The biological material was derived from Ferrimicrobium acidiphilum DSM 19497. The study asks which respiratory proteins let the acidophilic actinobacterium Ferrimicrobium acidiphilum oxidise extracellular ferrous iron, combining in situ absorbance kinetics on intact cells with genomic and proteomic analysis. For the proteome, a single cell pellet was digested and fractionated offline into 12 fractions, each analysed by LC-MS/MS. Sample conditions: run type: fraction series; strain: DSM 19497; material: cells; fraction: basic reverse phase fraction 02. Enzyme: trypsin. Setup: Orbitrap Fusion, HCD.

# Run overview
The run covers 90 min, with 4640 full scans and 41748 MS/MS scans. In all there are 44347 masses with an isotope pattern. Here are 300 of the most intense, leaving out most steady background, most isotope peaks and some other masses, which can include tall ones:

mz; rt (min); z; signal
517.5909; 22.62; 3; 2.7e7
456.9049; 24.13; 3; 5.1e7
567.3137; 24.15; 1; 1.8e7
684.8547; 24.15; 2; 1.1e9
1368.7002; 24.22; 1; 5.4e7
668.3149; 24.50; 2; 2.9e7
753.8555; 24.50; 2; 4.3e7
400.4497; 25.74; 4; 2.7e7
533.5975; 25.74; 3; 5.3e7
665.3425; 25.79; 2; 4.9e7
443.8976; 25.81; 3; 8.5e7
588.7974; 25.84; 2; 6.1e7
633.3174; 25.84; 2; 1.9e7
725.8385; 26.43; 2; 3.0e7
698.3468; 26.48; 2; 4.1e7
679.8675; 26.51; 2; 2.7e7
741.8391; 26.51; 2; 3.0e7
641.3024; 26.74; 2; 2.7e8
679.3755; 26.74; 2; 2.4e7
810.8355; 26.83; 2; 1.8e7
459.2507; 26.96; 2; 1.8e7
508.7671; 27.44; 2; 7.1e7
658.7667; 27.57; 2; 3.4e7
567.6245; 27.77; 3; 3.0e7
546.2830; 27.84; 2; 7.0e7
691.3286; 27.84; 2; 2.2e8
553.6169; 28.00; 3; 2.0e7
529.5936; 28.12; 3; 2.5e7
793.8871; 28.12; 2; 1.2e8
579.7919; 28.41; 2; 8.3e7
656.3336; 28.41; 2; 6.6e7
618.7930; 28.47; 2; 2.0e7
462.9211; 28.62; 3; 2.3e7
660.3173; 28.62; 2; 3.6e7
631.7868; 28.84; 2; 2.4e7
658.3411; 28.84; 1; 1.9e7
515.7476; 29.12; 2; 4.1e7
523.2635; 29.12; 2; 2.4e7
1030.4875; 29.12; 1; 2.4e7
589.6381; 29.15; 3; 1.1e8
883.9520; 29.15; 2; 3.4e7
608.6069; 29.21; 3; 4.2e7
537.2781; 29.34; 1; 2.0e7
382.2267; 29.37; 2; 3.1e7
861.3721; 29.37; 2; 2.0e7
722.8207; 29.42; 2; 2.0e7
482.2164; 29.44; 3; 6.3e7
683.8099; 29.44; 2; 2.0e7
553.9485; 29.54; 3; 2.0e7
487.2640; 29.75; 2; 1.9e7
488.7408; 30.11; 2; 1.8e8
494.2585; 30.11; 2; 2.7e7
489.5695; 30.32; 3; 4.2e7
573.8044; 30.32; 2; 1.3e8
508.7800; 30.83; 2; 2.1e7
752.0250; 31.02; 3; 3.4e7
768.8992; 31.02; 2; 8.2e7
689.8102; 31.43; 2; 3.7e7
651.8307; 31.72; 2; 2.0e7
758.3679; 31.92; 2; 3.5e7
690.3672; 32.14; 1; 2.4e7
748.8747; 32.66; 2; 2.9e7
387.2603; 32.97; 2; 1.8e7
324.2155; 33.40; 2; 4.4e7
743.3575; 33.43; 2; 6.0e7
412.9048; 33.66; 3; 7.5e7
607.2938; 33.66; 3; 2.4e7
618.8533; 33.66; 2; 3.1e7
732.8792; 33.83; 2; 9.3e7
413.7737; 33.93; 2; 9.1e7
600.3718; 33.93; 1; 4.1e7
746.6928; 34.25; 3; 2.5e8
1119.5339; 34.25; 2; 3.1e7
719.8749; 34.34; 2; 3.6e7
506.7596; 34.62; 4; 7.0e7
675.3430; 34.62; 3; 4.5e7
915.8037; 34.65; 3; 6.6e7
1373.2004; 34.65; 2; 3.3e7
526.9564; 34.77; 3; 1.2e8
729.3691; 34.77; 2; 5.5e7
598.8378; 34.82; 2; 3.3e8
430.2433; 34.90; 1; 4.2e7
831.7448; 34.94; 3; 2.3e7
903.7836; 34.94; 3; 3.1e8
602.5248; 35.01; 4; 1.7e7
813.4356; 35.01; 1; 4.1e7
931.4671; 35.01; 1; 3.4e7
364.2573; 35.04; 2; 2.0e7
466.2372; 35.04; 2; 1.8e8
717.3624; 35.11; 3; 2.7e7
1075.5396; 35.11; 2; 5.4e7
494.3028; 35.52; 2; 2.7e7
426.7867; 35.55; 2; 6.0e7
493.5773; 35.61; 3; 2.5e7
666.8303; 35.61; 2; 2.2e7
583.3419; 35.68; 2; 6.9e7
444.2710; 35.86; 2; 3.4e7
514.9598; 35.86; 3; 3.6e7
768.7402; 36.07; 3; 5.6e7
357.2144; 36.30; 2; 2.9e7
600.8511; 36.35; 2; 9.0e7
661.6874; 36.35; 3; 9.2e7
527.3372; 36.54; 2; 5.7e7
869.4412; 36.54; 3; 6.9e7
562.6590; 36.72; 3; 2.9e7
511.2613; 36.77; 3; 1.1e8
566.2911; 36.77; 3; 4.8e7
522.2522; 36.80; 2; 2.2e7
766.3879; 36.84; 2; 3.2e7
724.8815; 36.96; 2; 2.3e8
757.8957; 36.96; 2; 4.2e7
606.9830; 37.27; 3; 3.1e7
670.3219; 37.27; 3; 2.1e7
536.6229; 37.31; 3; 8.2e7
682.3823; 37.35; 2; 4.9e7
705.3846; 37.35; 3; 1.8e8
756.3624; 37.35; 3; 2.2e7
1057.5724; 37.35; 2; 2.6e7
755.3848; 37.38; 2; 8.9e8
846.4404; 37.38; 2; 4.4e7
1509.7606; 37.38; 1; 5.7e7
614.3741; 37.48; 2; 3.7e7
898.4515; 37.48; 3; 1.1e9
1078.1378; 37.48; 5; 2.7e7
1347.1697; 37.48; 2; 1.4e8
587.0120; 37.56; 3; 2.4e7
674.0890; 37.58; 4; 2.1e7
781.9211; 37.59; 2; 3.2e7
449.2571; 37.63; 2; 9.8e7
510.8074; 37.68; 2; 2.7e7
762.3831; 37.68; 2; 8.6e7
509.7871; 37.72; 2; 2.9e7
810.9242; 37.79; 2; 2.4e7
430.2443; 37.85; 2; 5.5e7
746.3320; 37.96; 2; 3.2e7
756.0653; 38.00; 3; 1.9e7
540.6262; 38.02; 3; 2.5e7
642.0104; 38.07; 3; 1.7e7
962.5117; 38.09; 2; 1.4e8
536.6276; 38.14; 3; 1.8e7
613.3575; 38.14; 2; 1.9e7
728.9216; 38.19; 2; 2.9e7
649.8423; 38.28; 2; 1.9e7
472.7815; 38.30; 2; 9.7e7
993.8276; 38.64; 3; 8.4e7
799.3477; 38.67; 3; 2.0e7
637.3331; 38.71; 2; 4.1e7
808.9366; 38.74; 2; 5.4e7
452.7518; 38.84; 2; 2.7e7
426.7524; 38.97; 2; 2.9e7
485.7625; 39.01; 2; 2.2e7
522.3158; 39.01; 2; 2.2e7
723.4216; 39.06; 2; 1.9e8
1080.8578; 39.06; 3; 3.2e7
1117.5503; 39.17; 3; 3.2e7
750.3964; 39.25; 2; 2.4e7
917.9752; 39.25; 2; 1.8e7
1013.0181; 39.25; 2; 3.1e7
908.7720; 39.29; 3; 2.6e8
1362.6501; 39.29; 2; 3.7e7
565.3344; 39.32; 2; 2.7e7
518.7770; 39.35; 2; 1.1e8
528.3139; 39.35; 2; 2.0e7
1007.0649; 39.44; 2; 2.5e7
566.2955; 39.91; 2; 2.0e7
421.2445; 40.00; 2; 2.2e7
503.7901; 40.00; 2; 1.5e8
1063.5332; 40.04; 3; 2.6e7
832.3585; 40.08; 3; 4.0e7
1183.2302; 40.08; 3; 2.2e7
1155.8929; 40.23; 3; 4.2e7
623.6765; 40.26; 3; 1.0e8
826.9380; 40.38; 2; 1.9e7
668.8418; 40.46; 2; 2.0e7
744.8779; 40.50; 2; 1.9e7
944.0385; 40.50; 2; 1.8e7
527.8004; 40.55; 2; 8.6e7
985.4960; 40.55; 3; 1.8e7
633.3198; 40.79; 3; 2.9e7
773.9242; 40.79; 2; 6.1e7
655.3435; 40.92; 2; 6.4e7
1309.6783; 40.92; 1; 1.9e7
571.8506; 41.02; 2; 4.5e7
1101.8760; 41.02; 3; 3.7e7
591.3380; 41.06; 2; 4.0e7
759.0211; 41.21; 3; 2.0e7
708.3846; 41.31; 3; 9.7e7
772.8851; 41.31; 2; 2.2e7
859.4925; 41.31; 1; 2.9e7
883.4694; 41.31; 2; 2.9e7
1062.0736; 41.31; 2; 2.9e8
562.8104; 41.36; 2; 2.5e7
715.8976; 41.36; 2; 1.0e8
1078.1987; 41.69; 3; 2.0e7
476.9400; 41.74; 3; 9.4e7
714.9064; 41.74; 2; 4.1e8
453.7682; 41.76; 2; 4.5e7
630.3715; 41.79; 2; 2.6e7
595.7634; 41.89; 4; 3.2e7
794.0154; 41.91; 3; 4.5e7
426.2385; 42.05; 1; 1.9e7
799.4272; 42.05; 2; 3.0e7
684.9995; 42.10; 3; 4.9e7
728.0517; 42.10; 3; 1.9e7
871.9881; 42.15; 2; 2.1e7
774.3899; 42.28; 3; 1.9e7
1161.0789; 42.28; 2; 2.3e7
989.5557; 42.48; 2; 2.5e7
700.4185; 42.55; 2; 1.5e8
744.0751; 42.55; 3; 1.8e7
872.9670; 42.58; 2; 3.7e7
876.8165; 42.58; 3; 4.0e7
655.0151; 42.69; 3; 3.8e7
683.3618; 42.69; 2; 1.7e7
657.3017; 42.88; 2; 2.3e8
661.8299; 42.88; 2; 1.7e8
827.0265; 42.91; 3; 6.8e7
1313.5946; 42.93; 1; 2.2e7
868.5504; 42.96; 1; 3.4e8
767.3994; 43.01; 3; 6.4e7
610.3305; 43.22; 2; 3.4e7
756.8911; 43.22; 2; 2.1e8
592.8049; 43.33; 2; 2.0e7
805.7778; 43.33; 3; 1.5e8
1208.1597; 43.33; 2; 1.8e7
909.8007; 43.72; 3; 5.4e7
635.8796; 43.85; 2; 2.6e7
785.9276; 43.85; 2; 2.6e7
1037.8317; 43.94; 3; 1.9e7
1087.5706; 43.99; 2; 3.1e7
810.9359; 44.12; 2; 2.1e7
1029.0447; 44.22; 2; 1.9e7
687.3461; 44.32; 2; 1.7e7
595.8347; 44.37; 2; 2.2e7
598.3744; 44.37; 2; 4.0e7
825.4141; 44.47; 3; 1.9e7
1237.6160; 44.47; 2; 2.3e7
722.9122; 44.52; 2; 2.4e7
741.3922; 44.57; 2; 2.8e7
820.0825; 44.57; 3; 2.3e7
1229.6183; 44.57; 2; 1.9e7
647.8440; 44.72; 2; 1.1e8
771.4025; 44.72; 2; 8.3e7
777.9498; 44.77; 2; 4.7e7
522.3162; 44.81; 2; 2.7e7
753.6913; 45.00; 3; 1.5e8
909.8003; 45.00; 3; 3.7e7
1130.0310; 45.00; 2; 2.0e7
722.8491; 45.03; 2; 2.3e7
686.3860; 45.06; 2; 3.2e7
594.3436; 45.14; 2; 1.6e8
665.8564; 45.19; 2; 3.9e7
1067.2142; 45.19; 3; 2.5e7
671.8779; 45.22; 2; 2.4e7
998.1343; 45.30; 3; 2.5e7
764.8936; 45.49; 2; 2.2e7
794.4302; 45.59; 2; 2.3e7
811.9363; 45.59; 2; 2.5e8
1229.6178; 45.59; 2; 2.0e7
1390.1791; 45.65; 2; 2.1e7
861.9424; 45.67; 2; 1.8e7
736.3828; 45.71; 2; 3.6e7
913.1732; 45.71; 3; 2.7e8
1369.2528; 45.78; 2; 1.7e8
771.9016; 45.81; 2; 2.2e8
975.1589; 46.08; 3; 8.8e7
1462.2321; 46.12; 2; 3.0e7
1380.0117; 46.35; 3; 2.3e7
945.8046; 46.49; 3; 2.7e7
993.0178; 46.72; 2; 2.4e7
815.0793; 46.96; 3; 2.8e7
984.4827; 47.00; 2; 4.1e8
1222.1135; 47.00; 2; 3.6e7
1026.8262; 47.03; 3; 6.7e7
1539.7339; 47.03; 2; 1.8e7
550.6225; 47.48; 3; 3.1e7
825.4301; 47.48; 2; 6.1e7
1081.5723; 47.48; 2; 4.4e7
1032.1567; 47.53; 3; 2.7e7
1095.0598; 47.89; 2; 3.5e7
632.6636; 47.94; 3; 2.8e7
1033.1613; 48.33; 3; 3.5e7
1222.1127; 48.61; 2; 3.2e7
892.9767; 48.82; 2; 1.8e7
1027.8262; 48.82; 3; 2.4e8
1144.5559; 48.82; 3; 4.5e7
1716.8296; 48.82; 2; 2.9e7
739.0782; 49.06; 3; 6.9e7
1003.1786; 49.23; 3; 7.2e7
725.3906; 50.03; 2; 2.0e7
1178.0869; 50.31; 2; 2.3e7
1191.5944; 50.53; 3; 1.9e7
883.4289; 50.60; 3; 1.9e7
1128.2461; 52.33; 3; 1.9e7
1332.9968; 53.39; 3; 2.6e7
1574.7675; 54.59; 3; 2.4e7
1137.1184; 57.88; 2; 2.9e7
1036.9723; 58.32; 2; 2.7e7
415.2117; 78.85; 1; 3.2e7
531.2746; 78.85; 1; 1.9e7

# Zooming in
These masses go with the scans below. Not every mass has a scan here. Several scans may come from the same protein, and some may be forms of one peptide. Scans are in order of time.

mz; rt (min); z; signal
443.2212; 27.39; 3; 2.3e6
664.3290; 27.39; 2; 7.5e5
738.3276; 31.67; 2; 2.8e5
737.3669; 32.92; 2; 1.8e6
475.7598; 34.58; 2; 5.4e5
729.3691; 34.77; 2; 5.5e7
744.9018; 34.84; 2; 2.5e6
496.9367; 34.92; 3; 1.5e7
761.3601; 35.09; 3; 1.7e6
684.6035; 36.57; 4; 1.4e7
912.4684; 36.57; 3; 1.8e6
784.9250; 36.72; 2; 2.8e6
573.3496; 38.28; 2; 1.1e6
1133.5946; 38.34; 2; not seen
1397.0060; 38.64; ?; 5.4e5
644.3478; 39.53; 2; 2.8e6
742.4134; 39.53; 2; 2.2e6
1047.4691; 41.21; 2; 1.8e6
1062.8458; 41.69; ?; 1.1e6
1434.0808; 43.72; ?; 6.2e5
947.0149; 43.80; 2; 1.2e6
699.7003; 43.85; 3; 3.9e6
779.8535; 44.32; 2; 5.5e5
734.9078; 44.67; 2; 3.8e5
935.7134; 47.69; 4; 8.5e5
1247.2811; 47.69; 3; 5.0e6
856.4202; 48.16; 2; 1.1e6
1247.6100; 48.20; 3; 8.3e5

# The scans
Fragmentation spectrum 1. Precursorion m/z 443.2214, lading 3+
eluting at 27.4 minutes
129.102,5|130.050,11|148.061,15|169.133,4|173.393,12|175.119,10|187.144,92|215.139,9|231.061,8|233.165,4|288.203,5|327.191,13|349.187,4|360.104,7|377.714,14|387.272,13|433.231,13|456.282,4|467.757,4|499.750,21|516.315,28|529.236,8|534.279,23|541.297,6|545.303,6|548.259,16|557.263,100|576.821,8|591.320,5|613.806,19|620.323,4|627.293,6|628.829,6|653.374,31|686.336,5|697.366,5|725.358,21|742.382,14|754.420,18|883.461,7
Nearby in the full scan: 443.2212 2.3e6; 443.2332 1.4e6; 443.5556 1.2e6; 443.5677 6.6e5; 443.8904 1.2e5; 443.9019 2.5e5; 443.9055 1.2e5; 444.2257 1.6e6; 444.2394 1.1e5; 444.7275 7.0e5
Peak assignments:
175.119 → y1
288.203 → y2
387.272 → y3
516.315 → y4
653.374 → y5
327.191 → y5²⁺
754.420 → y6
377.714 → y6²⁺
883.461 → y7
499.750 → y8²⁺
557.263 → y9²⁺
613.806 → y10²⁺
215.139 → b2
433.231 → y7-H2O²⁺
548.259 → y9-H2O²⁺
187.144 → a2
231.061 → internal-DD
360.104 → internal-DDE
Proposed peptide: TLDDETHEVLR, probability 99%
Protein: Putative transcriptional regulatory protein TcrX (tcrX, A0A0D8FY53)

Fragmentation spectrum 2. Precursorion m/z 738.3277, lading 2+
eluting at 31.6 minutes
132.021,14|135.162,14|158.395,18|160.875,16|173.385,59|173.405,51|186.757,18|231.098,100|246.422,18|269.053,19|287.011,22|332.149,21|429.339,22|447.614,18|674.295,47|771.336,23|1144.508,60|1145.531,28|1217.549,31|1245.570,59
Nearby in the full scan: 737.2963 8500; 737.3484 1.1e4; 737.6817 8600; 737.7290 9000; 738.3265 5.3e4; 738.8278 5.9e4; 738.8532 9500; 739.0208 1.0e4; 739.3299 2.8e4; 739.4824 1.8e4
Peak assignments:
231.098 → y2
332.149 → y3
674.295 → b5
771.336 → b6
1144.508 → b9
1245.570 → b10
Proposed peptide: C(cam)RVEEPPFETPD, probability 90%
Protein: Glutathione import ATP-binding protein GsiA (gsiA2, A0A0D8FYC1)

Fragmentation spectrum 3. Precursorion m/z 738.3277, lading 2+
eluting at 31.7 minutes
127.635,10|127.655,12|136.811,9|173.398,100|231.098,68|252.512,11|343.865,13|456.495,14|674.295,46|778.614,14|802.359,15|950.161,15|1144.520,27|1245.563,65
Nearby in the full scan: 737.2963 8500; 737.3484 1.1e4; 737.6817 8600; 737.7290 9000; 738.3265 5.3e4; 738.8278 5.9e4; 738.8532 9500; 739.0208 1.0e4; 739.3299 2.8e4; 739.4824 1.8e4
The same precursor as scan 2 and at about the same time. Shared peaks include scan 2's b5, b9, b10 and y2.
Peak assignments:
231.098 → y2
802.359 → y7
674.295 → b5
1144.520 → b9
1245.563 → b10
Proposed peptide: C(cam)RVEEPPFETPD, probability 85%
Protein: Glutathione import ATP-binding protein GsiA (gsiA2, A0A0D8FYC1)

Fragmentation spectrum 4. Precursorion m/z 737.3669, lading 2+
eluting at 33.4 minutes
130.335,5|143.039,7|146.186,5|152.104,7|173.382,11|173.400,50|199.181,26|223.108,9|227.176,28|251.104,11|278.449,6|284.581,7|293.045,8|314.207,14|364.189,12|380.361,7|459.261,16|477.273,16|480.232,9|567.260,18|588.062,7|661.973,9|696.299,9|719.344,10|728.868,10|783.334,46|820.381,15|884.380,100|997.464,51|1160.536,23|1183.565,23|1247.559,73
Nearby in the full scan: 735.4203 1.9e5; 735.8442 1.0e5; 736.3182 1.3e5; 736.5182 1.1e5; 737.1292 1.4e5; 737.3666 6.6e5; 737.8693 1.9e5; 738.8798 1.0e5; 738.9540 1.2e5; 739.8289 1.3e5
Peak assignments:
480.232 → y4
567.260 → y5
696.299 → y6
783.334 → y7
884.380 → y8
997.464 → y9
1160.536 → y10
1247.559 → y11
227.176 → b2
314.207 → b3
477.273 → b4
820.381 → y8-CH4SO
1183.565 → y11-CH4SO
459.261 → b4-H2O
199.181 → a2
223.108 → internal-SY-CO
251.104 → internal-SY
364.189 → internal-ISY
Proposed peptide: LISYLTSQ(deam)SGM(ox)TR, probability 99%
Protein: Multiple sugar-binding protein (msmE, A0A0D8FU92)

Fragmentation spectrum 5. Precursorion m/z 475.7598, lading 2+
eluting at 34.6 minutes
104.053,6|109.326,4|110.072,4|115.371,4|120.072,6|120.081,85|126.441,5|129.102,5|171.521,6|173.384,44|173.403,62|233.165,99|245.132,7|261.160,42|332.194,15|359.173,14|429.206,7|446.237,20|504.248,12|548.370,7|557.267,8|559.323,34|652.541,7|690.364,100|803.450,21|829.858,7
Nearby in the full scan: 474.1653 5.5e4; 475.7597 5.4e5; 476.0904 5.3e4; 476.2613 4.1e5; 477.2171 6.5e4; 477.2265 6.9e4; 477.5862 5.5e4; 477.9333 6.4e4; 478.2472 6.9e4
Peak assignments:
332.194 → y3
446.237 → y4
559.323 → y5
803.450 → y7
261.160 → b2
690.364 → b6
129.102 → y1-H2O
429.206 → y4-NH3
233.165 → a2
245.132 → internal-LM
359.173 → internal-MLN
104.053 → imm. M
120.081 → imm. F
Proposed peptide: FLMLNANK, probability 99%
Protein: Putative transcriptional regulatory protein TcrX (tcrX, A0A0D8FY53)

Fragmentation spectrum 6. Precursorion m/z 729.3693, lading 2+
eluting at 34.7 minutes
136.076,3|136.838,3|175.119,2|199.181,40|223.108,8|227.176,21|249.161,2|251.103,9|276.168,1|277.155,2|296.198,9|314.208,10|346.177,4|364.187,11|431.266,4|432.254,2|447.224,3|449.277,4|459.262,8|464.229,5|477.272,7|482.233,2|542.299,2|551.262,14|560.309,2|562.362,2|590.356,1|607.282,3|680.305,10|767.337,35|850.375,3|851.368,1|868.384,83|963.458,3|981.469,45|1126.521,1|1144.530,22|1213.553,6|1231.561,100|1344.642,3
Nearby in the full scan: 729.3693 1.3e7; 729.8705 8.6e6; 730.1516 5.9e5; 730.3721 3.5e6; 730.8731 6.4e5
Relative to scan 4, the neutral mass is about 16.00 Da lighter. The peaks in common include that scan's b2, b3 and b4. Moved by the same mass: that scan's y4 to 464.229, y5 to 551.262, y6 to 680.305, y7 to 767.337, y8 to 868.384.
Peak assignments:
175.119 → y1
276.168 → y2
464.229 → y4
551.262 → y5
680.305 → y6
767.337 → y7
868.384 → y8
981.469 → y9
1144.530 → y10
1231.561 → y11
1344.642 → y12
227.176 → b2
314.208 → b3
477.272 → b4
590.356 → b5
850.375 → y8-H2O
963.458 → y9-H2O
482.233 → y9-H2O²⁺
1126.521 → y10-H2O
1213.553 → y11-H2O
607.282 → y11-H2O²⁺
296.198 → b3-H2O
459.262 → b4-H2O
199.181 → a2
449.277 → a4
562.362 → a5
223.108 → internal-SY-CO
249.161 → internal-YL-CO
251.103 → internal-SY
277.155 → internal-YL
346.177 → internal-ISY-H2O
364.187 → internal-ISY
136.076 → imm. Y
Proposed peptide: LISYLTSQ(deam)SGMTR, probability 99%
Protein: Multiple sugar-binding protein (msmE, A0A0D8FU92)

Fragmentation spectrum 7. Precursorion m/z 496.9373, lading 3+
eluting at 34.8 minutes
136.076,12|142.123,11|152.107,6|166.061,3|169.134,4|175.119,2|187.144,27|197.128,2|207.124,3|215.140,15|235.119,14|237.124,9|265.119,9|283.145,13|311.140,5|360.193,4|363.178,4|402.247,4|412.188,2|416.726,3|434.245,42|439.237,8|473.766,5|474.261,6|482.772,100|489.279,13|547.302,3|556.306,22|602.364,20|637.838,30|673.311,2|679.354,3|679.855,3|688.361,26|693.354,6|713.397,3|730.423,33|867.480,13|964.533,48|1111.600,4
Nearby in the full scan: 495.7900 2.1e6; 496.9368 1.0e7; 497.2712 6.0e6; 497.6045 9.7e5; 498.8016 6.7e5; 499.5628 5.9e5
Peak assignments:
175.119 → y1
402.247 → y4
489.279 → y5
602.364 → y6
730.423 → y7
867.480 → y8
434.245 → y8²⁺
964.533 → y9
482.772 → y9²⁺
1111.600 → y10
556.306 → y10²⁺
637.838 → y11²⁺
688.361 → y12²⁺
215.140 → b2
713.397 → y7-NH3
473.766 → y9-H2O²⁺
474.261 → y9-NH3²⁺
547.302 → y10-H2O²⁺
679.354 → y12-H2O²⁺
679.855 → y12-NH3²⁺
197.128 → b2-H2O
360.193 → b3-H2O
187.144 → a2
207.124 → internal-PH-CO
235.119 → internal-PH
237.124 → internal-TY-CO
265.119 → internal-TY
283.145 → internal-YF-CO
311.140 → internal-YF
363.178 → internal-PHQ
412.188 → internal-TYF
136.076 → imm. Y
Proposed peptide: LTYFPHQLSGGLR, probability 99%
Protein: Glutathione import ATP-binding protein GsiA (gsiA2, A0A0D8FYC1)

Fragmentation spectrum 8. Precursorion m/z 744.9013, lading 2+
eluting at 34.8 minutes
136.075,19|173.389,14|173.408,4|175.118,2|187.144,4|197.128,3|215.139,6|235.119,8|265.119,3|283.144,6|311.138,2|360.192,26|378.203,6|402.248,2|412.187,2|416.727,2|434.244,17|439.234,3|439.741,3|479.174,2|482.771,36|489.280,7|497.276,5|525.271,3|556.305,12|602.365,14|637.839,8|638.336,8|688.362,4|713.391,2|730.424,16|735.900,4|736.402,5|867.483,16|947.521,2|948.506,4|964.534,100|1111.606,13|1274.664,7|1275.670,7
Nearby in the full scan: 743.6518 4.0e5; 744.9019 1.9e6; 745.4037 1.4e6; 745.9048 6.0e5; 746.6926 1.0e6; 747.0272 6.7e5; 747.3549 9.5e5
Same neutral mass as scan 7, in a different charge state and at about the same time. Shared peaks include scan 7's y8, y8²⁺, y9, y9²⁺, y10, y10²⁺, y11²⁺ and y12²⁺.
Peak assignments:
175.118 → y1
402.248 → y4
489.280 → y5
602.365 → y6
730.424 → y7
867.483 → y8
434.244 → y8²⁺
964.534 → y9
482.771 → y9²⁺
1111.606 → y10
556.305 → y10²⁺
1274.664 → y11
637.839 → y11²⁺
688.362 → y12²⁺
215.139 → b2
378.203 → b3
525.271 → b4
713.391 → y7-NH3
197.128 → b2-H2O
360.192 → b3-H2O
187.144 → a2
497.276 → a4
735.900 → prec-H2O²⁺
235.119 → internal-PH
265.119 → internal-TY
283.144 → internal-YF-CO
311.138 → internal-YF
412.187 → internal-TYF
136.075 → imm. Y
638.336 → y11²⁺+i
736.402 → prec-H2O²⁺+i
1275.670 → y11+i
Proposed peptide: LTYFPHQLSGGLR, probability 99%
Protein: Glutathione import ATP-binding protein GsiA (gsiA2, A0A0D8FYC1)

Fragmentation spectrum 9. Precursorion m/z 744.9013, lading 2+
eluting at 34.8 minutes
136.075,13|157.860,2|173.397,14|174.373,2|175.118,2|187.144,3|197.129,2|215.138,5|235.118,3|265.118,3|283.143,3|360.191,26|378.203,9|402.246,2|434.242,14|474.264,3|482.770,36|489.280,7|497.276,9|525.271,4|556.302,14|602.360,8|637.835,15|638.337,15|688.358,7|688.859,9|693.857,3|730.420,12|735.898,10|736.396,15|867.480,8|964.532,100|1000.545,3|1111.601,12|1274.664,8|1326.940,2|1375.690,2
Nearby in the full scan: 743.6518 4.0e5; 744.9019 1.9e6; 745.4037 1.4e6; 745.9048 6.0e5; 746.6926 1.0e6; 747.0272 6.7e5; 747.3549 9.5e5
Same precursor as scan 8 and at about the same time. Recurring here: scan 8's y8²⁺, y9, y9²⁺, y10, y10²⁺, y11, y11²⁺ and y12²⁺.
Peak assignments:
175.118 → y1
402.246 → y4
489.280 → y5
602.360 → y6
730.420 → y7
867.480 → y8
434.242 → y8²⁺
964.532 → y9
482.770 → y9²⁺
1111.601 → y10
556.302 → y10²⁺
1274.664 → y11
637.835 → y11²⁺
688.358 → y12²⁺
215.138 → b2
378.203 → b3
525.271 → b4
197.129 → b2-H2O
360.191 → b3-H2O
187.144 → a2
497.276 → a4
735.898 → prec-H2O²⁺
235.118 → internal-PH
265.118 → internal-TY
136.075 → imm. Y
638.337 → y11²⁺+i
688.859 → y12²⁺+i
736.396 → prec-H2O²⁺+i
Proposed peptide: LTYFPHQLSGGLR, probability 99%
Protein: Glutathione import ATP-binding protein GsiA (gsiA2, A0A0D8FYC1)

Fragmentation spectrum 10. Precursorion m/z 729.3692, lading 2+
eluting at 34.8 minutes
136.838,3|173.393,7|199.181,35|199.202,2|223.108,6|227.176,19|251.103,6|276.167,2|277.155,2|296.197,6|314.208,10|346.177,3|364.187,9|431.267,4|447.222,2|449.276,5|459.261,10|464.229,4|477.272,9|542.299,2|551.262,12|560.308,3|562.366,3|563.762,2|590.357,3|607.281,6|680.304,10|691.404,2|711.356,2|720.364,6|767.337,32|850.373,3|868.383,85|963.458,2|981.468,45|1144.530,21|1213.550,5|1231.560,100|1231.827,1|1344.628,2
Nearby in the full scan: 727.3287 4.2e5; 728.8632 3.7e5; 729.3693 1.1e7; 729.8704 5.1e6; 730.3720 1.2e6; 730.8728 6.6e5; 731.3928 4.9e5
Same precursor as scan 6 and at about the same time. Recurring here: that scan's y4, y5, y6, y7, y8, y9, y10 and y11.
Peak assignments:
276.167 → y2
464.229 → y4
551.262 → y5
680.304 → y6
767.337 → y7
868.383 → y8
981.468 → y9
1144.530 → y10
1231.560 → y11
227.176 → b2
314.208 → b3
477.272 → b4
590.357 → b5
691.404 → b6
850.373 → y8-H2O
963.458 → y9-H2O
563.762 → y10-H2O²⁺
1213.550 → y11-H2O
607.281 → y11-H2O²⁺
296.197 → b3-H2O
459.261 → b4-H2O
199.181 → a2
449.276 → a4
720.364 → prec-H2O²⁺
223.108 → internal-SY-CO
251.103 → internal-SY
277.155 → internal-YL
346.177 → internal-ISY-H2O
364.187 → internal-ISY
Proposed peptide: LISYLTSQ(deam)SGMTR, probability 99%
Protein: Multiple sugar-binding protein (msmE, A0A0D8FU92)

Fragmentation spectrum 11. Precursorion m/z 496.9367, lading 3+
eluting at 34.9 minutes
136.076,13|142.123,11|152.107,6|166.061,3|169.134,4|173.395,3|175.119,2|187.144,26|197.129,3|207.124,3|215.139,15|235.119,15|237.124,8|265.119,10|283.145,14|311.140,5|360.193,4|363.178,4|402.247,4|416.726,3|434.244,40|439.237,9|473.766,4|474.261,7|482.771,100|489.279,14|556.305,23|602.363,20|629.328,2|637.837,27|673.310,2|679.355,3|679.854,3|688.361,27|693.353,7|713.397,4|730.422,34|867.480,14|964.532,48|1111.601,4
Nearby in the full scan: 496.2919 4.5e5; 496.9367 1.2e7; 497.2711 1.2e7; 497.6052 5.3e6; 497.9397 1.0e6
Same neutral mass as scan 8, in a different charge state and at about the same time. The peaks in common include that scan's y8, y8²⁺, y9, y9²⁺, y10, y10²⁺, y11²⁺ and y12²⁺.
Peak assignments:
175.119 → y1
402.247 → y4
489.279 → y5
602.363 → y6
730.422 → y7
867.480 → y8
434.244 → y8²⁺
964.532 → y9
482.771 → y9²⁺
1111.601 → y10
556.305 → y10²⁺
637.837 → y11²⁺
688.361 → y12²⁺
215.139 → b2
713.397 → y7-NH3
473.766 → y9-H2O²⁺
474.261 → y9-NH3²⁺
629.328 → y11-NH3²⁺
679.355 → y12-H2O²⁺
679.854 → y12-NH3²⁺
197.129 → b2-H2O
360.193 → b3-H2O
187.144 → a2
207.124 → internal-PH-CO
235.119 → internal-PH
237.124 → internal-TY-CO
265.119 → internal-TY
283.145 → internal-YF-CO
311.140 → internal-YF
363.178 → internal-PHQ
136.076 → imm. Y
Proposed peptide: LTYFPHQLSGGLR, probability 99%
Protein: Glutathione import ATP-binding protein GsiA (gsiA2, A0A0D8FYC1)

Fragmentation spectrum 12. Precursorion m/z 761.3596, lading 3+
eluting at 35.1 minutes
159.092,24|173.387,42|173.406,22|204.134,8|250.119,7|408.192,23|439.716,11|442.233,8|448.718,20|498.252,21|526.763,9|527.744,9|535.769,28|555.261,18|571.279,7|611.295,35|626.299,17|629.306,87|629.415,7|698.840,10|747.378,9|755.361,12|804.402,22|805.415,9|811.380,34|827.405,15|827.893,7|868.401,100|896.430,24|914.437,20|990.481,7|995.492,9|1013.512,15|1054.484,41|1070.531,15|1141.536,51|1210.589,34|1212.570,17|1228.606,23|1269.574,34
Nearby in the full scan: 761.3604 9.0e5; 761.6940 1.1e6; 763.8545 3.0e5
Peak assignments:
204.134 → y2
408.192 → y4
555.261 → y5
626.299 → y6
811.380 → y8
868.401 → y9
1054.484 → y10
527.744 → y10²⁺
1269.574 → y13
629.306 → b6
827.405 → b8
914.437 → b9
1013.512 → b10
1070.531 → b11
535.769 → b11²⁺
1228.606 → b13
747.378 → y8-CH4SO
804.402 → y9-CH4SO
990.481 → y10-CH4SO
611.295 → b6-H2O
896.430 → b9-H2O
448.718 → b9-H2O²⁺
995.492 → b10-H2O
498.252 → b10-H2O²⁺
526.763 → b11-H2O²⁺
1210.589 → b13-H2O
698.840 → b14-H2O²⁺
755.361 → prec-H2O³⁺
1141.536 → prec²⁺
442.233 → internal-PTSVG
159.092 → imm. W
Proposed peptide: HGYATVPTSVGASWGGQAFGM(ox)GK, probability 99%
Protein: Multiple sugar-binding protein (msmE, A0A0D8FU92)

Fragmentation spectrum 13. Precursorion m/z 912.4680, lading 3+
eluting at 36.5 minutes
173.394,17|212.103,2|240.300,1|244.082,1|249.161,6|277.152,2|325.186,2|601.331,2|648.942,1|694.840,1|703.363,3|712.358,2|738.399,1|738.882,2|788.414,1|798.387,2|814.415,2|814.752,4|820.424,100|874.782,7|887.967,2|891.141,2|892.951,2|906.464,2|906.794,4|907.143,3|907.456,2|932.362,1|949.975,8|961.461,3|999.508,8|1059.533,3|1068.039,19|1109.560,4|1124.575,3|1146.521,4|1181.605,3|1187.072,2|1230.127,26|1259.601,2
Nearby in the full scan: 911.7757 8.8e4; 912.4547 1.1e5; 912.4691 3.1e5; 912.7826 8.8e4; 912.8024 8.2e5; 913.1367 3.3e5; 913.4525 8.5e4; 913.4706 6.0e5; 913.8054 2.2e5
Peak assignments:
892.951 → y16²⁺
949.975 → y17²⁺
999.508 → y18²⁺
1068.039 → y19²⁺
1124.575 → y20²⁺
1181.605 → y21²⁺
1230.127 → y22²⁺
820.424 → y22³⁺
277.152 → b2
601.331 → b5
738.399 → b6
1059.533 → y19-NH3²⁺
249.161 → a2
906.464 → prec-H2O³⁺
906.794 → prec-NH3³⁺
212.103 → internal-PN
325.186 → internal-PNI
Proposed peptide: LYPNIHVNYRPISGSGSNYESVLR, probability 90%
Protein: Multiple sugar-binding protein (msmE, A0A0D8FU92)

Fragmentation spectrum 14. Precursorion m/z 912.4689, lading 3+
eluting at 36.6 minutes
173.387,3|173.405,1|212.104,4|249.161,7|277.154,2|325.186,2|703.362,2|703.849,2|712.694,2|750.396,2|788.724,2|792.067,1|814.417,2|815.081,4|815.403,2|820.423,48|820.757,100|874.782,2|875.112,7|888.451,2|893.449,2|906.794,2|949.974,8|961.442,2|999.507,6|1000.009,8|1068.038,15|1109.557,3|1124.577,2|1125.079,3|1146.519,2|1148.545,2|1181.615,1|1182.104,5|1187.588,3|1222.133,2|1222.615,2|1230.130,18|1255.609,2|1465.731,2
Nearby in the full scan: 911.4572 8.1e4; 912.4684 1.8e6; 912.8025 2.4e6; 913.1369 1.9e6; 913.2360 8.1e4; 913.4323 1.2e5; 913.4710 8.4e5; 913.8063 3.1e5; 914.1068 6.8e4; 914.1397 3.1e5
The same precursor as scan 13 and at about the same time. Shared peaks include that scan's b2, y17²⁺, y18²⁺, y19²⁺, y20²⁺, y22²⁺ and y22³⁺.
Peak assignments:
1465.731 → y14
949.974 → y17²⁺
999.507 → y18²⁺
1068.038 → y19²⁺
1124.577 → y20²⁺
1230.130 → y22²⁺
820.423 → y22³⁺
277.154 → b2
249.161 → a2
906.794 → prec-NH3³⁺
325.186 → internal-PNI
820.757 → y22³⁺+i
1000.009 → y18²⁺+i
1125.079 → y20²⁺+i
Proposed peptide: LYPNIHVNYRPISGSGSNYESVLR, probability 90%
Protein: Multiple sugar-binding protein (msmE, A0A0D8FU92)

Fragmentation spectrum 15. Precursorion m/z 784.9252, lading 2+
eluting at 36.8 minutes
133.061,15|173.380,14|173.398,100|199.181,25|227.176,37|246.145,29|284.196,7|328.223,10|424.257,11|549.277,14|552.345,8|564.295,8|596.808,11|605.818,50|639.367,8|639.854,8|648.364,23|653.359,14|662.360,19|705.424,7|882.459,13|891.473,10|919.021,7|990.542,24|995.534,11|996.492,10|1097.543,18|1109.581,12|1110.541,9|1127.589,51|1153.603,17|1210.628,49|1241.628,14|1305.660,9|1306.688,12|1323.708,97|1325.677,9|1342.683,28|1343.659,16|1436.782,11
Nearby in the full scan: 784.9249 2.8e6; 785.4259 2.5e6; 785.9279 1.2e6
Peak assignments:
133.061 → y1
246.145 → y2
1127.589 → y10
564.295 → y10²⁺
1241.628 → y11
1342.683 → y12
227.176 → b2
328.223 → b3
891.473 → b8
990.542 → b9
1153.603 → b10
1210.628 → b11
605.818 → b11²⁺
1323.708 → b12
662.360 → b12²⁺
1436.782 → b13
1109.581 → y10-H2O
424.257 → b4-H2O
596.808 → b11-H2O²⁺
1306.688 → b12-NH3
653.359 → b12-H2O²⁺
199.181 → a2
284.196 → internal-GLI
549.277 → internal-PSQHV
Proposed peptide: ILTNPSQHVYGLIN, probability 99%
Protein: Multiple sugar-binding protein (msmE, A0A0D8FU92)

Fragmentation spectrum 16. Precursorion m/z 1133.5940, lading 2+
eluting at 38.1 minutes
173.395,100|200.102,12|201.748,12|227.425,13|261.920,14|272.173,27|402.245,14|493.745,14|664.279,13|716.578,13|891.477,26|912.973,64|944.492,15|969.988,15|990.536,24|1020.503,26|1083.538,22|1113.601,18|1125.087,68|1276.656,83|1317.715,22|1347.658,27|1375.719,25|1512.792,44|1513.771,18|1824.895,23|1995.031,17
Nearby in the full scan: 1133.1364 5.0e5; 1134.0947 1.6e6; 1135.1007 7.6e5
Against scan 15, this peptide measures about 697.34 Da heavier. Recurring here: that scan's b8 and b9. Moved by the same mass, divided by the ion's charge: scan 15's y10 to 1824.895 (y16 here), y10²⁺ to 912.973 (y16²⁺ here).
Peak assignments:
272.173 → y2
1113.601 → y10
1276.656 → y11
1375.719 → y12
1512.792 → y13
1824.895 → y16
912.973 → y16²⁺
969.988 → y17²⁺
1020.503 → y18²⁺
891.477 → b8
990.536 → b9
1995.031 → b18
1125.087 → prec-NH3²⁺
Proposed peptide: ILTNPSQHVYGLINSVQ(deam)EPR, probability 55%; or ILTNPSQHVYGLIN(deam)SVQEPR, probability 25%
The fragments leave the site open.
Protein: Multiple sugar-binding protein (msmE, A0A0D8FU92), if the peptide is right

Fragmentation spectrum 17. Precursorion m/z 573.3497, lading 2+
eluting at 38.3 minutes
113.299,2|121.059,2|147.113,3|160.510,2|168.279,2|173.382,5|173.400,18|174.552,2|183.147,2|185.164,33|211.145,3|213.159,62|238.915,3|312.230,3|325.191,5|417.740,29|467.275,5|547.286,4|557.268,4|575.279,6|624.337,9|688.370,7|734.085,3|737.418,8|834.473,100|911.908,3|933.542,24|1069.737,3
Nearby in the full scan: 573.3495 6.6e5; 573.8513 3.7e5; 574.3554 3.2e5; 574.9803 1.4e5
Peak assignments:
147.113 → y1
624.337 → y5
737.418 → y6
834.473 → y7
417.740 → y7²⁺
933.542 → y8
467.275 → y8²⁺
213.159 → b2
312.230 → b3
185.164 → a2
211.145 → internal-PL
575.279 → internal-PLNSY
688.370 → internal-PLNSYI
Proposed peptide: VLVPLNSYIK, probability 99%
Protein: Multiple sugar-binding protein (msmE, A0A0D8FU92)

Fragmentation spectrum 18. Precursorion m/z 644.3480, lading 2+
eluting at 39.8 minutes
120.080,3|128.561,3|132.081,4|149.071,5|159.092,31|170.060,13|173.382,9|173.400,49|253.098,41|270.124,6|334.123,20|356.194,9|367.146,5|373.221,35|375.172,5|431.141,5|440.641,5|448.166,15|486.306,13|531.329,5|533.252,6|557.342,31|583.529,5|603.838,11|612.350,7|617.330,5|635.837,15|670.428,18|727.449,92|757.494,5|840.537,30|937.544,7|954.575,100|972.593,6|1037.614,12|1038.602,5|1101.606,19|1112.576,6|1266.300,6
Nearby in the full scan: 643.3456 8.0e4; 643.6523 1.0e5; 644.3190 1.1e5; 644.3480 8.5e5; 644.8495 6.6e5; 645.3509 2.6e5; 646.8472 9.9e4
Peak assignments:
373.221 → y3
486.306 → y4
557.342 → y5
670.428 → y6
727.449 → y7
840.537 → y8
954.575 → y9
1101.606 → y10
334.123 → b2
448.166 → b3
356.194 → y3-NH3
937.544 → y9-NH3
1037.614 → y10-CH4SO
270.124 → b2-CH4SO
431.141 → b3-NH3
612.350 → prec-CH4SO²⁺
635.837 → prec-NH3²⁺
375.172 → internal-M(ox)NL
159.092 → imm. W
Proposed peptide: WM(ox)NLGLALPTR, probability 99%
Protein: Multiple sugar-binding protein (msmE, A0A0D8FU92)

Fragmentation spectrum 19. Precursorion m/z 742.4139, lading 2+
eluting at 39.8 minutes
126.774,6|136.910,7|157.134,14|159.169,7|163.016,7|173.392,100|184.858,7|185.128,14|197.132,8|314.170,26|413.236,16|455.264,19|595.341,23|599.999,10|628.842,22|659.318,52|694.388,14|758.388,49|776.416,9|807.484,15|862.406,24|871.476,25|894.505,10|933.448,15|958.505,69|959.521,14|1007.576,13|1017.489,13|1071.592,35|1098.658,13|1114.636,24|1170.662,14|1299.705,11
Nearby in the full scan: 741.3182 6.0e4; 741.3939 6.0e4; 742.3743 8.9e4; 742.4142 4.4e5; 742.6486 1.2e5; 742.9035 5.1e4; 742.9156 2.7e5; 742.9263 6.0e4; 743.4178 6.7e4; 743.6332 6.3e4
Peak assignments:
455.264 → y4
659.318 → y6
758.388 → y7
871.476 → y8
958.505 → y9
1071.592 → y10
1170.662 → y11
1299.705 → y12
185.128 → b2
314.170 → b3
413.236 → b4
694.388 → y7-CH4SO
894.505 → y9-CH4SO
595.341 → b6-H2O
807.484 → b8-H2O
157.134 → a2
Proposed peptide: AIEVLSLVGM(ox)PNPK, probability 99%
Protein: Glutathione import ATP-binding protein GsiA (gsiA2, A0A0D8FYC1)

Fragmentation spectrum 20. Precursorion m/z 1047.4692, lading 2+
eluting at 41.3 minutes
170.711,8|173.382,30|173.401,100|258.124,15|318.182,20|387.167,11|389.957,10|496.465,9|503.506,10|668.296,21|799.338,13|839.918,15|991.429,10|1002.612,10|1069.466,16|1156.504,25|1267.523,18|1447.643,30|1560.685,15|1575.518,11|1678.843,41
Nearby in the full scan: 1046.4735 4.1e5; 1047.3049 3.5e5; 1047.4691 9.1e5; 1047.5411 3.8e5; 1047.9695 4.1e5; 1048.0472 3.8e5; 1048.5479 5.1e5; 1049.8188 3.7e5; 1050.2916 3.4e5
Peak assignments:
668.296 → y6
799.338 → y7
1069.466 → y11
1156.504 → y12
1447.643 → y14
1560.685 → y15
258.124 → b2
387.167 → b3
1267.523 → y13-NH3
Proposed peptide: WAEFLYQSGGGVMN(deam)STMSK, probability 80%
Protein: Multiple sugar-binding protein (msmE, A0A0D8FU92), if the peptide is right

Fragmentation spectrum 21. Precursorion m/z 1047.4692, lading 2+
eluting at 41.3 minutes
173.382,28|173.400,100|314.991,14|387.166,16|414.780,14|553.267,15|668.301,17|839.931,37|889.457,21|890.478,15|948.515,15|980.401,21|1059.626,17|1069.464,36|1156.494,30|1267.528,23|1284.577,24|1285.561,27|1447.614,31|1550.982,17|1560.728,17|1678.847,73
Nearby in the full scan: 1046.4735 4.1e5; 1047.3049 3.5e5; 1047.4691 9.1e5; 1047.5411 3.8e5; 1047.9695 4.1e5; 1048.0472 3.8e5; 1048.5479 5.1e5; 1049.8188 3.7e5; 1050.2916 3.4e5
Peak assignments:
553.267 → y5
668.301 → y6
1069.464 → y11
1156.494 → y12
1284.577 → y13
1447.614 → y14
1560.728 → y15
387.166 → b3
1267.528 → y13-NH3
Proposed peptide: WAEFLYQSGGGVMN(deam)STMSK, probability 90%
Protein: Multiple sugar-binding protein (msmE, A0A0D8FU92)

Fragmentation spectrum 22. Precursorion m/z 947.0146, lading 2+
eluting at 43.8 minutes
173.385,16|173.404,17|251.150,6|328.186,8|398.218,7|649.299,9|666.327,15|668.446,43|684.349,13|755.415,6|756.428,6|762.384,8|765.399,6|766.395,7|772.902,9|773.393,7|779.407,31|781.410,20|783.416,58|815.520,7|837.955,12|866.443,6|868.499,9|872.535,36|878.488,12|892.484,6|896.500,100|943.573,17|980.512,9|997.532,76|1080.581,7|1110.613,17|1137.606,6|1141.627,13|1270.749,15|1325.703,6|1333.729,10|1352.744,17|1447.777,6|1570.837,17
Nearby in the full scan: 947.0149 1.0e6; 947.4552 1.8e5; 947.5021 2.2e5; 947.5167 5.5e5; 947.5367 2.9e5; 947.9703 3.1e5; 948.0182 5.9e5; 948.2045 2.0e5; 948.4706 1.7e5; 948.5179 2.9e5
Peak assignments:
756.428 → y7
997.532 → y10
1110.613 → y11
251.150 → b2
398.218 → b3
684.349 → b6
783.416 → b7
896.500 → b8
1080.581 → b10
1137.606 → b11
1333.729 → b13
1447.777 → b14
781.410 → b15²⁺
837.955 → b16²⁺
980.512 → y10-NH3
666.327 → b6-H2O
765.399 → b7-H2O
766.395 → b7-NH3
878.488 → b8-H2O
772.902 → b15-NH3²⁺
755.415 → a7
868.499 → a8
Proposed peptide: IHFNTAVLPSGPVNNISL, probability 99%
Protein: Multiple sugar-binding protein (msmE, A0A0D8FU92)

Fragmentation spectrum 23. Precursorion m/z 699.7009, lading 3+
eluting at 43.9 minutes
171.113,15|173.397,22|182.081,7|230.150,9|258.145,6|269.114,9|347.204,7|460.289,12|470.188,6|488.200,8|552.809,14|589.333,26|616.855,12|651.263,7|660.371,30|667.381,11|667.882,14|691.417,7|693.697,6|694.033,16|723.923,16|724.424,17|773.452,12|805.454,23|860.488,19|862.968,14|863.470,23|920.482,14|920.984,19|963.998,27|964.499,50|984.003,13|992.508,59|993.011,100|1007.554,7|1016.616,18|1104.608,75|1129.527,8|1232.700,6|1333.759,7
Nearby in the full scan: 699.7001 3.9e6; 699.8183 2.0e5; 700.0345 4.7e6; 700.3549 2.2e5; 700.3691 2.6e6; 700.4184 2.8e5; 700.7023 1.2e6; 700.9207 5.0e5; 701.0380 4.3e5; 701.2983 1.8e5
Peak assignments:
347.204 → y3
460.289 → y4
589.333 → y5
660.371 → y6
773.452 → y7
860.488 → y8
1007.554 → y9
1104.608 → y10
552.809 → y10²⁺
1232.700 → y11
616.855 → y11²⁺
1333.759 → y12
667.381 → y12²⁺
723.923 → y13²⁺
805.454 → y14²⁺
862.968 → y15²⁺
920.482 → y16²⁺
963.998 → y17²⁺
992.508 → y18²⁺
171.113 → b2
258.145 → b3
488.200 → b5
651.263 → b6
984.003 → y18-NH3²⁺
470.188 → b5-H2O
230.150 → a3
693.697 → prec-H2O³⁺
694.033 → prec-NH3³⁺
667.882 → y12²⁺+i
724.424 → y13²⁺+i
863.470 → y15²⁺+i
920.984 → y16²⁺+i
964.499 → y17²⁺+i
993.011 → y18²⁺+i
Proposed peptide: LGSDDYLTKPFSLAELTAR, probability 99%
Protein: Putative transcriptional regulatory protein TcrX (tcrX, A0A0D8FY53)

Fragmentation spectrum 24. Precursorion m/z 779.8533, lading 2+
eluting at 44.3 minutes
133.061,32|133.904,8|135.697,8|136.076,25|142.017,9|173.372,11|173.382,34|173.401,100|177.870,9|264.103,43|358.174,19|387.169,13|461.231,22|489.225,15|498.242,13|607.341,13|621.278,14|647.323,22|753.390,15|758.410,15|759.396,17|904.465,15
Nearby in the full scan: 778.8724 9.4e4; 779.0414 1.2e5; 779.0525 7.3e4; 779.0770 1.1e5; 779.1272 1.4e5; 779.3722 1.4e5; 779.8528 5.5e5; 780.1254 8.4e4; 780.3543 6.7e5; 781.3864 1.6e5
Peak assignments:
133.061 → y1
264.103 → y2
621.278 → y7
387.169 → b3
647.323 → b5
136.076 → imm. Y
Proposed peptide: WAEFLYQSGGGVMN, probability 90%
Protein: Multiple sugar-binding protein (msmE, A0A0D8FU92)

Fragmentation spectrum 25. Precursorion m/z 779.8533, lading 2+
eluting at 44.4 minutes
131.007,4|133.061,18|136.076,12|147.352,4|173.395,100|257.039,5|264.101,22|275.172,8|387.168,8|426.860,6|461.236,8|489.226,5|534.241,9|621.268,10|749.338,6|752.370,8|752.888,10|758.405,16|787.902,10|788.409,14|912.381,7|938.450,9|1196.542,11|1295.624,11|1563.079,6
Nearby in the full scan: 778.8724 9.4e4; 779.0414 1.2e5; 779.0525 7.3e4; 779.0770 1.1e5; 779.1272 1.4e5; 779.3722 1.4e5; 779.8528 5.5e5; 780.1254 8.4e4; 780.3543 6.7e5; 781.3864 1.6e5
Same precursor as scan 24 and at about the same time. Shared peaks include that scan's b3, y1, y2 and y7.
Peak assignments:
133.061 → y1
264.101 → y2
621.268 → y7
749.338 → y8
912.381 → y9
387.168 → b3
534.241 → b4
938.450 → b7
1196.542 → b11
1295.624 → b12
136.076 → imm. Y
Proposed peptide: WAEFLYQSGGGVMN, probability 99%
Protein: Multiple sugar-binding protein (msmE, A0A0D8FU92)

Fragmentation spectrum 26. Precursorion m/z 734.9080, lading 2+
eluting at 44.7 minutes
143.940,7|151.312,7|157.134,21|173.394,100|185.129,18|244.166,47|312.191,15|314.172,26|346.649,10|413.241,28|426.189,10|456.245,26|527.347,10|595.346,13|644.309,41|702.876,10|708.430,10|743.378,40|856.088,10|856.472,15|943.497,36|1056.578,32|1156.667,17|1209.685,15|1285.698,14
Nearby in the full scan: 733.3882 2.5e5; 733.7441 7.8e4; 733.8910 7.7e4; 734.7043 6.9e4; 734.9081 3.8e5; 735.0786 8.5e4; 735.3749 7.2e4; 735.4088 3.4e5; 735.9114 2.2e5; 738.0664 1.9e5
Relative to scan 19, this peptide measures about 15.01 Da lighter. Recurring here: scan 19's b2, b3 and b4. Moved by the same mass: scan 19's y6 to 644.309, y7 to 743.378, y9 to 943.497, y10 to 1056.578.
Peak assignments:
244.166 → y2
456.245 → y4
644.309 → y6
743.378 → y7
943.497 → y9
1056.578 → y10
185.129 → b2
314.172 → b3
413.241 → b4
595.346 → b6-H2O
708.430 → b7-H2O
157.134 → a2
Proposed peptide: AIEVLSLVGMPN(deam)PK, probability 98%
Protein: Glutathione import ATP-binding protein GsiA (gsiA2, A0A0D8FYC1)

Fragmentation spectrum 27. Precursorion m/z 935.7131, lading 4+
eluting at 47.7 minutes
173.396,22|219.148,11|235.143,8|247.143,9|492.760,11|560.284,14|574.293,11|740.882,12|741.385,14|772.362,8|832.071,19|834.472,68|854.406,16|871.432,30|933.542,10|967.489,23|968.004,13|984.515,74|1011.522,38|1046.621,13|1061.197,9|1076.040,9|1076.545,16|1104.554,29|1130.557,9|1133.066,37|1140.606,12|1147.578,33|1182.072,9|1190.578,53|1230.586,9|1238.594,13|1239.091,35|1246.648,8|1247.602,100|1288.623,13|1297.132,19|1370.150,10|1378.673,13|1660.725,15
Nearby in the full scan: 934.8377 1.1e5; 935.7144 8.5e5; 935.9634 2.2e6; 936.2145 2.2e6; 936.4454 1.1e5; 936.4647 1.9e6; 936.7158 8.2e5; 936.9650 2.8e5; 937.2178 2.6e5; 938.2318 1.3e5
Peak assignments:
834.472 → y7
933.542 → y8
1046.621 → y9
968.004 → y17²⁺
1011.522 → y18²⁺
1076.040 → y19²⁺
1104.554 → y20²⁺
1133.066 → y21²⁺
1190.578 → y22²⁺
1247.602 → y23²⁺
832.071 → y23³⁺
1297.132 → y24²⁺
1378.673 → y25²⁺
247.143 → b2
560.284 → b6
772.362 → b8
871.432 → b9
984.515 → b10
1147.578 → b11
1246.648 → b12
1182.072 → y22-NH3²⁺
1238.594 → y23-H2O²⁺
1239.091 → y23-NH3²⁺
1288.623 → y24-NH3²⁺
1370.150 → y25-NH3²⁺
854.406 → b9-NH3
967.489 → b10-NH3
1130.557 → b11-NH3
219.148 → a2
1076.545 → y19²⁺+i
Proposed peptide: FVAGNAPDVIYVNN(deam)GGESSTFMADHVLVPLNSYIK, probability 90%
Protein: Multiple sugar-binding protein (msmE, A0A0D8FU92)

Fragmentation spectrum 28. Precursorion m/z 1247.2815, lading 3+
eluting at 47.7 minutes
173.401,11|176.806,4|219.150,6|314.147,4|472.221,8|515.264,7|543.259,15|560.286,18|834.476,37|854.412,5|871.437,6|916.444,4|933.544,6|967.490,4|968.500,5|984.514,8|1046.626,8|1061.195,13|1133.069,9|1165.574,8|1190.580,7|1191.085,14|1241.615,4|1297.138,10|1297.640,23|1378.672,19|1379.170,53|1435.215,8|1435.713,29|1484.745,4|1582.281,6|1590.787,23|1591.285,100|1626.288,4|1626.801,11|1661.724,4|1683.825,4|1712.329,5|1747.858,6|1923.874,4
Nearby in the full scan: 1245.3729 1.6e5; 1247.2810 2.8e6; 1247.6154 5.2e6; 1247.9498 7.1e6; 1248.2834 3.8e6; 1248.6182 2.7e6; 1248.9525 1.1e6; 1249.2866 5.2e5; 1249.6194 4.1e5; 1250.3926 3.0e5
Same neutral mass as scan 27, in a different charge state and at about the same time. Shared peaks include scan 27's b10, y7, y8, y9, y21²⁺, y22²⁺, y24²⁺ and y25²⁺.
Peak assignments:
834.476 → y7
933.544 → y8
1046.626 → y9
1133.069 → y21²⁺
1190.580 → y22²⁺
1297.138 → y24²⁺
1378.672 → y25²⁺
1435.215 → y26²⁺
1484.745 → y27²⁺
1590.787 → y29²⁺
560.286 → b6
871.437 → b9
984.514 → b10
1582.281 → y29-NH3²⁺
472.221 → b5-NH3
543.259 → b6-NH3
854.412 → b9-NH3
967.490 → b10-NH3
219.150 → a2
1241.615 → prec-NH3³⁺
314.147 → internal-AGNA
1191.085 → y22²⁺+i
1297.640 → y24²⁺+i
1379.170 → y25²⁺+i
Proposed peptide: FVAGNAPDVIYVNN(deam)GGESSTFMADHVLVPLNSYIK, probability 80%
Protein: Multiple sugar-binding protein (msmE, A0A0D8FU92), if the peptide is right

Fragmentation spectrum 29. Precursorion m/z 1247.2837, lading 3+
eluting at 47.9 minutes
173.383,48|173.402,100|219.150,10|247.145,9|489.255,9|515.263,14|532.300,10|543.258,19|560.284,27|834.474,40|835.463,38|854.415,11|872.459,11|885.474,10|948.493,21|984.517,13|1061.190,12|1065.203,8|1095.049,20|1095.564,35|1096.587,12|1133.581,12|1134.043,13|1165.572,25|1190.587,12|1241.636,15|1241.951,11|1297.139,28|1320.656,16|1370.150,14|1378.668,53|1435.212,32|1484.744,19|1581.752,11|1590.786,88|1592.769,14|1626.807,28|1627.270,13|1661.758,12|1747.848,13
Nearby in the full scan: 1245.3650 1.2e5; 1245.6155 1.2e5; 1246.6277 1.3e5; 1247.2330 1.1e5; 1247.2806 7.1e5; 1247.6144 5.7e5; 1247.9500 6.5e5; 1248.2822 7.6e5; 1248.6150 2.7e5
The same neutral mass as scan 27, at another charge and at about the same time. Recurring here: scan 27's b2, b6, b10, y7, y22²⁺, y24²⁺ and y25²⁺.
Peak assignments:
834.474 → y7
1190.587 → y22²⁺
1297.139 → y24²⁺
1378.668 → y25²⁺
1435.212 → y26²⁺
1484.744 → y27²⁺
1590.786 → y29²⁺
247.145 → b2
560.284 → b6
984.517 → b10
1370.150 → y25-NH3²⁺
543.258 → b6-NH3
219.150 → a2
Proposed peptide: FVAGNAPDVIYVNN(deam)GGESSTFMADHVLVPLNSYIK, probability 55%; or FVAGNAPDVIYVNNGGESSTFMADHVLVPLN(deam)SYIK, probability 5%
The fragments leave the site open.
Protein: Multiple sugar-binding protein (msmE, A0A0D8FU92), if the peptide is right

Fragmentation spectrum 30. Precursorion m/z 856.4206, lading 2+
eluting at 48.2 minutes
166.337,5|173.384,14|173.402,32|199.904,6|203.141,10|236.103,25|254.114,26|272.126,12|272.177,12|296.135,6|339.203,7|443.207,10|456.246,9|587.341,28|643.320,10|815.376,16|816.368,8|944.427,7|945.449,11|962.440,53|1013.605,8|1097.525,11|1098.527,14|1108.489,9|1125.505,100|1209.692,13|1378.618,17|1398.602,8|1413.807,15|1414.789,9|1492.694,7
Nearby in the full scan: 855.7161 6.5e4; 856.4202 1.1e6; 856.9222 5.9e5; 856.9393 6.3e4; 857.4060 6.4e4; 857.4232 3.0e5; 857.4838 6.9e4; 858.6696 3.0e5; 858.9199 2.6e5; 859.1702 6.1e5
Peak assignments:
203.141 → y2
587.341 → y6
296.135 → b3
443.207 → b4
643.320 → b6
815.376 → b8
962.440 → b9
1125.505 → b10
944.427 → b9-H2O
1378.618 → b13-H2O
254.114 → internal-PSS-H2O
272.126 → internal-PSS
456.246 → internal-PSSLA
Proposed peptide: ASHFSIGDFYPSSLAL, probability 90%
Protein: Multiple sugar-binding protein (msmE, A0A0D8FU92)

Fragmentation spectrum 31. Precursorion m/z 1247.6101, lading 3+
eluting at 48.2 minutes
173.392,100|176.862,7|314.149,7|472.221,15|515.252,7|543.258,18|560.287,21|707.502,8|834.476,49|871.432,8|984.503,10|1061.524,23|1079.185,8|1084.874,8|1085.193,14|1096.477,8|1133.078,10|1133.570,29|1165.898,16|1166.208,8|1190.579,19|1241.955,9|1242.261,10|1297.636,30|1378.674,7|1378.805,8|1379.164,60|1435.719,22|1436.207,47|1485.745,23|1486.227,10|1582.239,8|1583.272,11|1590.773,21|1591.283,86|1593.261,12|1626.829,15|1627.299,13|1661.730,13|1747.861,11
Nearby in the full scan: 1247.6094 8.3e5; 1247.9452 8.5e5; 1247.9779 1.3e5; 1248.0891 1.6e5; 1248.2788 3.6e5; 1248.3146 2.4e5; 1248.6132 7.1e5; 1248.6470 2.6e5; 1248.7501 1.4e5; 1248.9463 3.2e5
Against scan 27, this peptide measures about 0.99 Da heavier. Recurring here: that scan's b6, b9, b10, y7, y21²⁺ and y22²⁺. Moved by the same mass, divided by the ion's charge: scan 27's y24²⁺ to 1297.636, y25²⁺ to 1379.164.
Peak assignments:
834.476 → y7
1133.078 → y21²⁺
1190.579 → y22²⁺
1297.636 → y24²⁺
1379.164 → y25²⁺
1435.719 → y26²⁺
1591.283 → y29²⁺
1626.829 → y30²⁺
1747.861 → y33²⁺
560.287 → b6
871.432 → b9
984.503 → b10
1590.773 → b16
472.221 → b5-NH3
543.258 → b6-NH3
1241.955 → prec-NH3³⁺
314.149 → internal-AGNA
Proposed peptide: FVAGNAPDVIYVN(deam)N(deam)GGESSTFMADHVLVPLNSYIK, probability 80%
Protein: Multiple sugar-binding protein (msmE, A0A0D8FU92), if the peptide is right

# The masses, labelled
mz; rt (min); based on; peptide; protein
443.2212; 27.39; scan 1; TLDDETHEVLR; tcrX
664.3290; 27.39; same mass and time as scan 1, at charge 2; TLDDETHEVLR; tcrX
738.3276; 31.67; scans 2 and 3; C(cam)RVEEPPFETPD; gsiA2
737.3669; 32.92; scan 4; LISYLTSQ(deam)SGM(ox)TR; msmE
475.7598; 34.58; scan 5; FLMLNANK; tcrX
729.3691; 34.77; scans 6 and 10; LISYLTSQ(deam)SGMTR; msmE
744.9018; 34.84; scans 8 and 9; LTYFPHQLSGGLR; gsiA2
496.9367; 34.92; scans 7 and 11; LTYFPHQLSGGLR; gsiA2
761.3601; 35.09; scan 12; HGYATVPTSVGASWGGQAFGM(ox)GK; msmE
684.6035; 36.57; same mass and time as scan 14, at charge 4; LYPNIHVNYRPISGSGSNYESVLR; msmE
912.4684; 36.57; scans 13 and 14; LYPNIHVNYRPISGSGSNYESVLR; msmE
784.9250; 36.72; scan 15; ILTNPSQHVYGLIN; msmE
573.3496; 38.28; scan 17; VLVPLNSYIK; msmE
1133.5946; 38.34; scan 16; ILTNPSQHVYGLINSVQ(deam)EPR (uncertain); msmE, if the peptide is right
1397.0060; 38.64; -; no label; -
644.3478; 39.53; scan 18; WM(ox)NLGLALPTR; msmE
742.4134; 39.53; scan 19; AIEVLSLVGM(ox)PNPK; gsiA2
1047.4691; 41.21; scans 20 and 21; WAEFLYQSGGGVMN(deam)STMSK; msmE
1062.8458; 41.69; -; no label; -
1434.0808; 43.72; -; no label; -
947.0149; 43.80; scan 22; IHFNTAVLPSGPVNNISL; msmE
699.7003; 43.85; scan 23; LGSDDYLTKPFSLAELTAR; tcrX
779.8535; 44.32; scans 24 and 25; WAEFLYQSGGGVMN; msmE
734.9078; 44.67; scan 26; AIEVLSLVGMPN(deam)PK; gsiA2
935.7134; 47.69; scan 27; FVAGNAPDVIYVNN(deam)GGESSTFMADHVLVPLNSYIK; msmE
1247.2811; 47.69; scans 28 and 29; FVAGNAPDVIYVNN(deam)GGESSTFMADHVLVPLNSYIK (uncertain); msmE, if the peptide is right
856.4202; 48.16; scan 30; ASHFSIGDFYPSSLAL; msmE
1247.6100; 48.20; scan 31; FVAGNAPDVIYVN(deam)N(deam)GGESSTFMADHVLVPLNSYIK (uncertain); msmE, if the peptide is right

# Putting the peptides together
- Scans 1, 5 and 23: 3 peptides of Putative transcriptional regulatory protein TcrX (tcrX, A0A0D8FY53). These scans cover residues 104-122, 146-156 and 173-180 of its 240 residues.
- Scans 2, 3, 7, 8, 9, 11, 19 and 26: 3 peptides of Glutathione import ATP-binding protein GsiA (gsiA2, A0A0D8FYC1). These scans cover residues 131-144, 147-159 and 298-309 of its 679 residues.
- Scans 4, 6, 10, 12, 13, 14, 15, 17, 18, 21, 22, 24, 25, 27 and 30: 11 peptides of Multiple sugar-binding protein (msmE, A0A0D8FU92). These scans cover residues 28-51, 54-104, 151-164, 171-189, 210-232, 253-270 and 291-314 of its 389 residues. Scans 16, 20, 28, 29 and 31 may belong here too.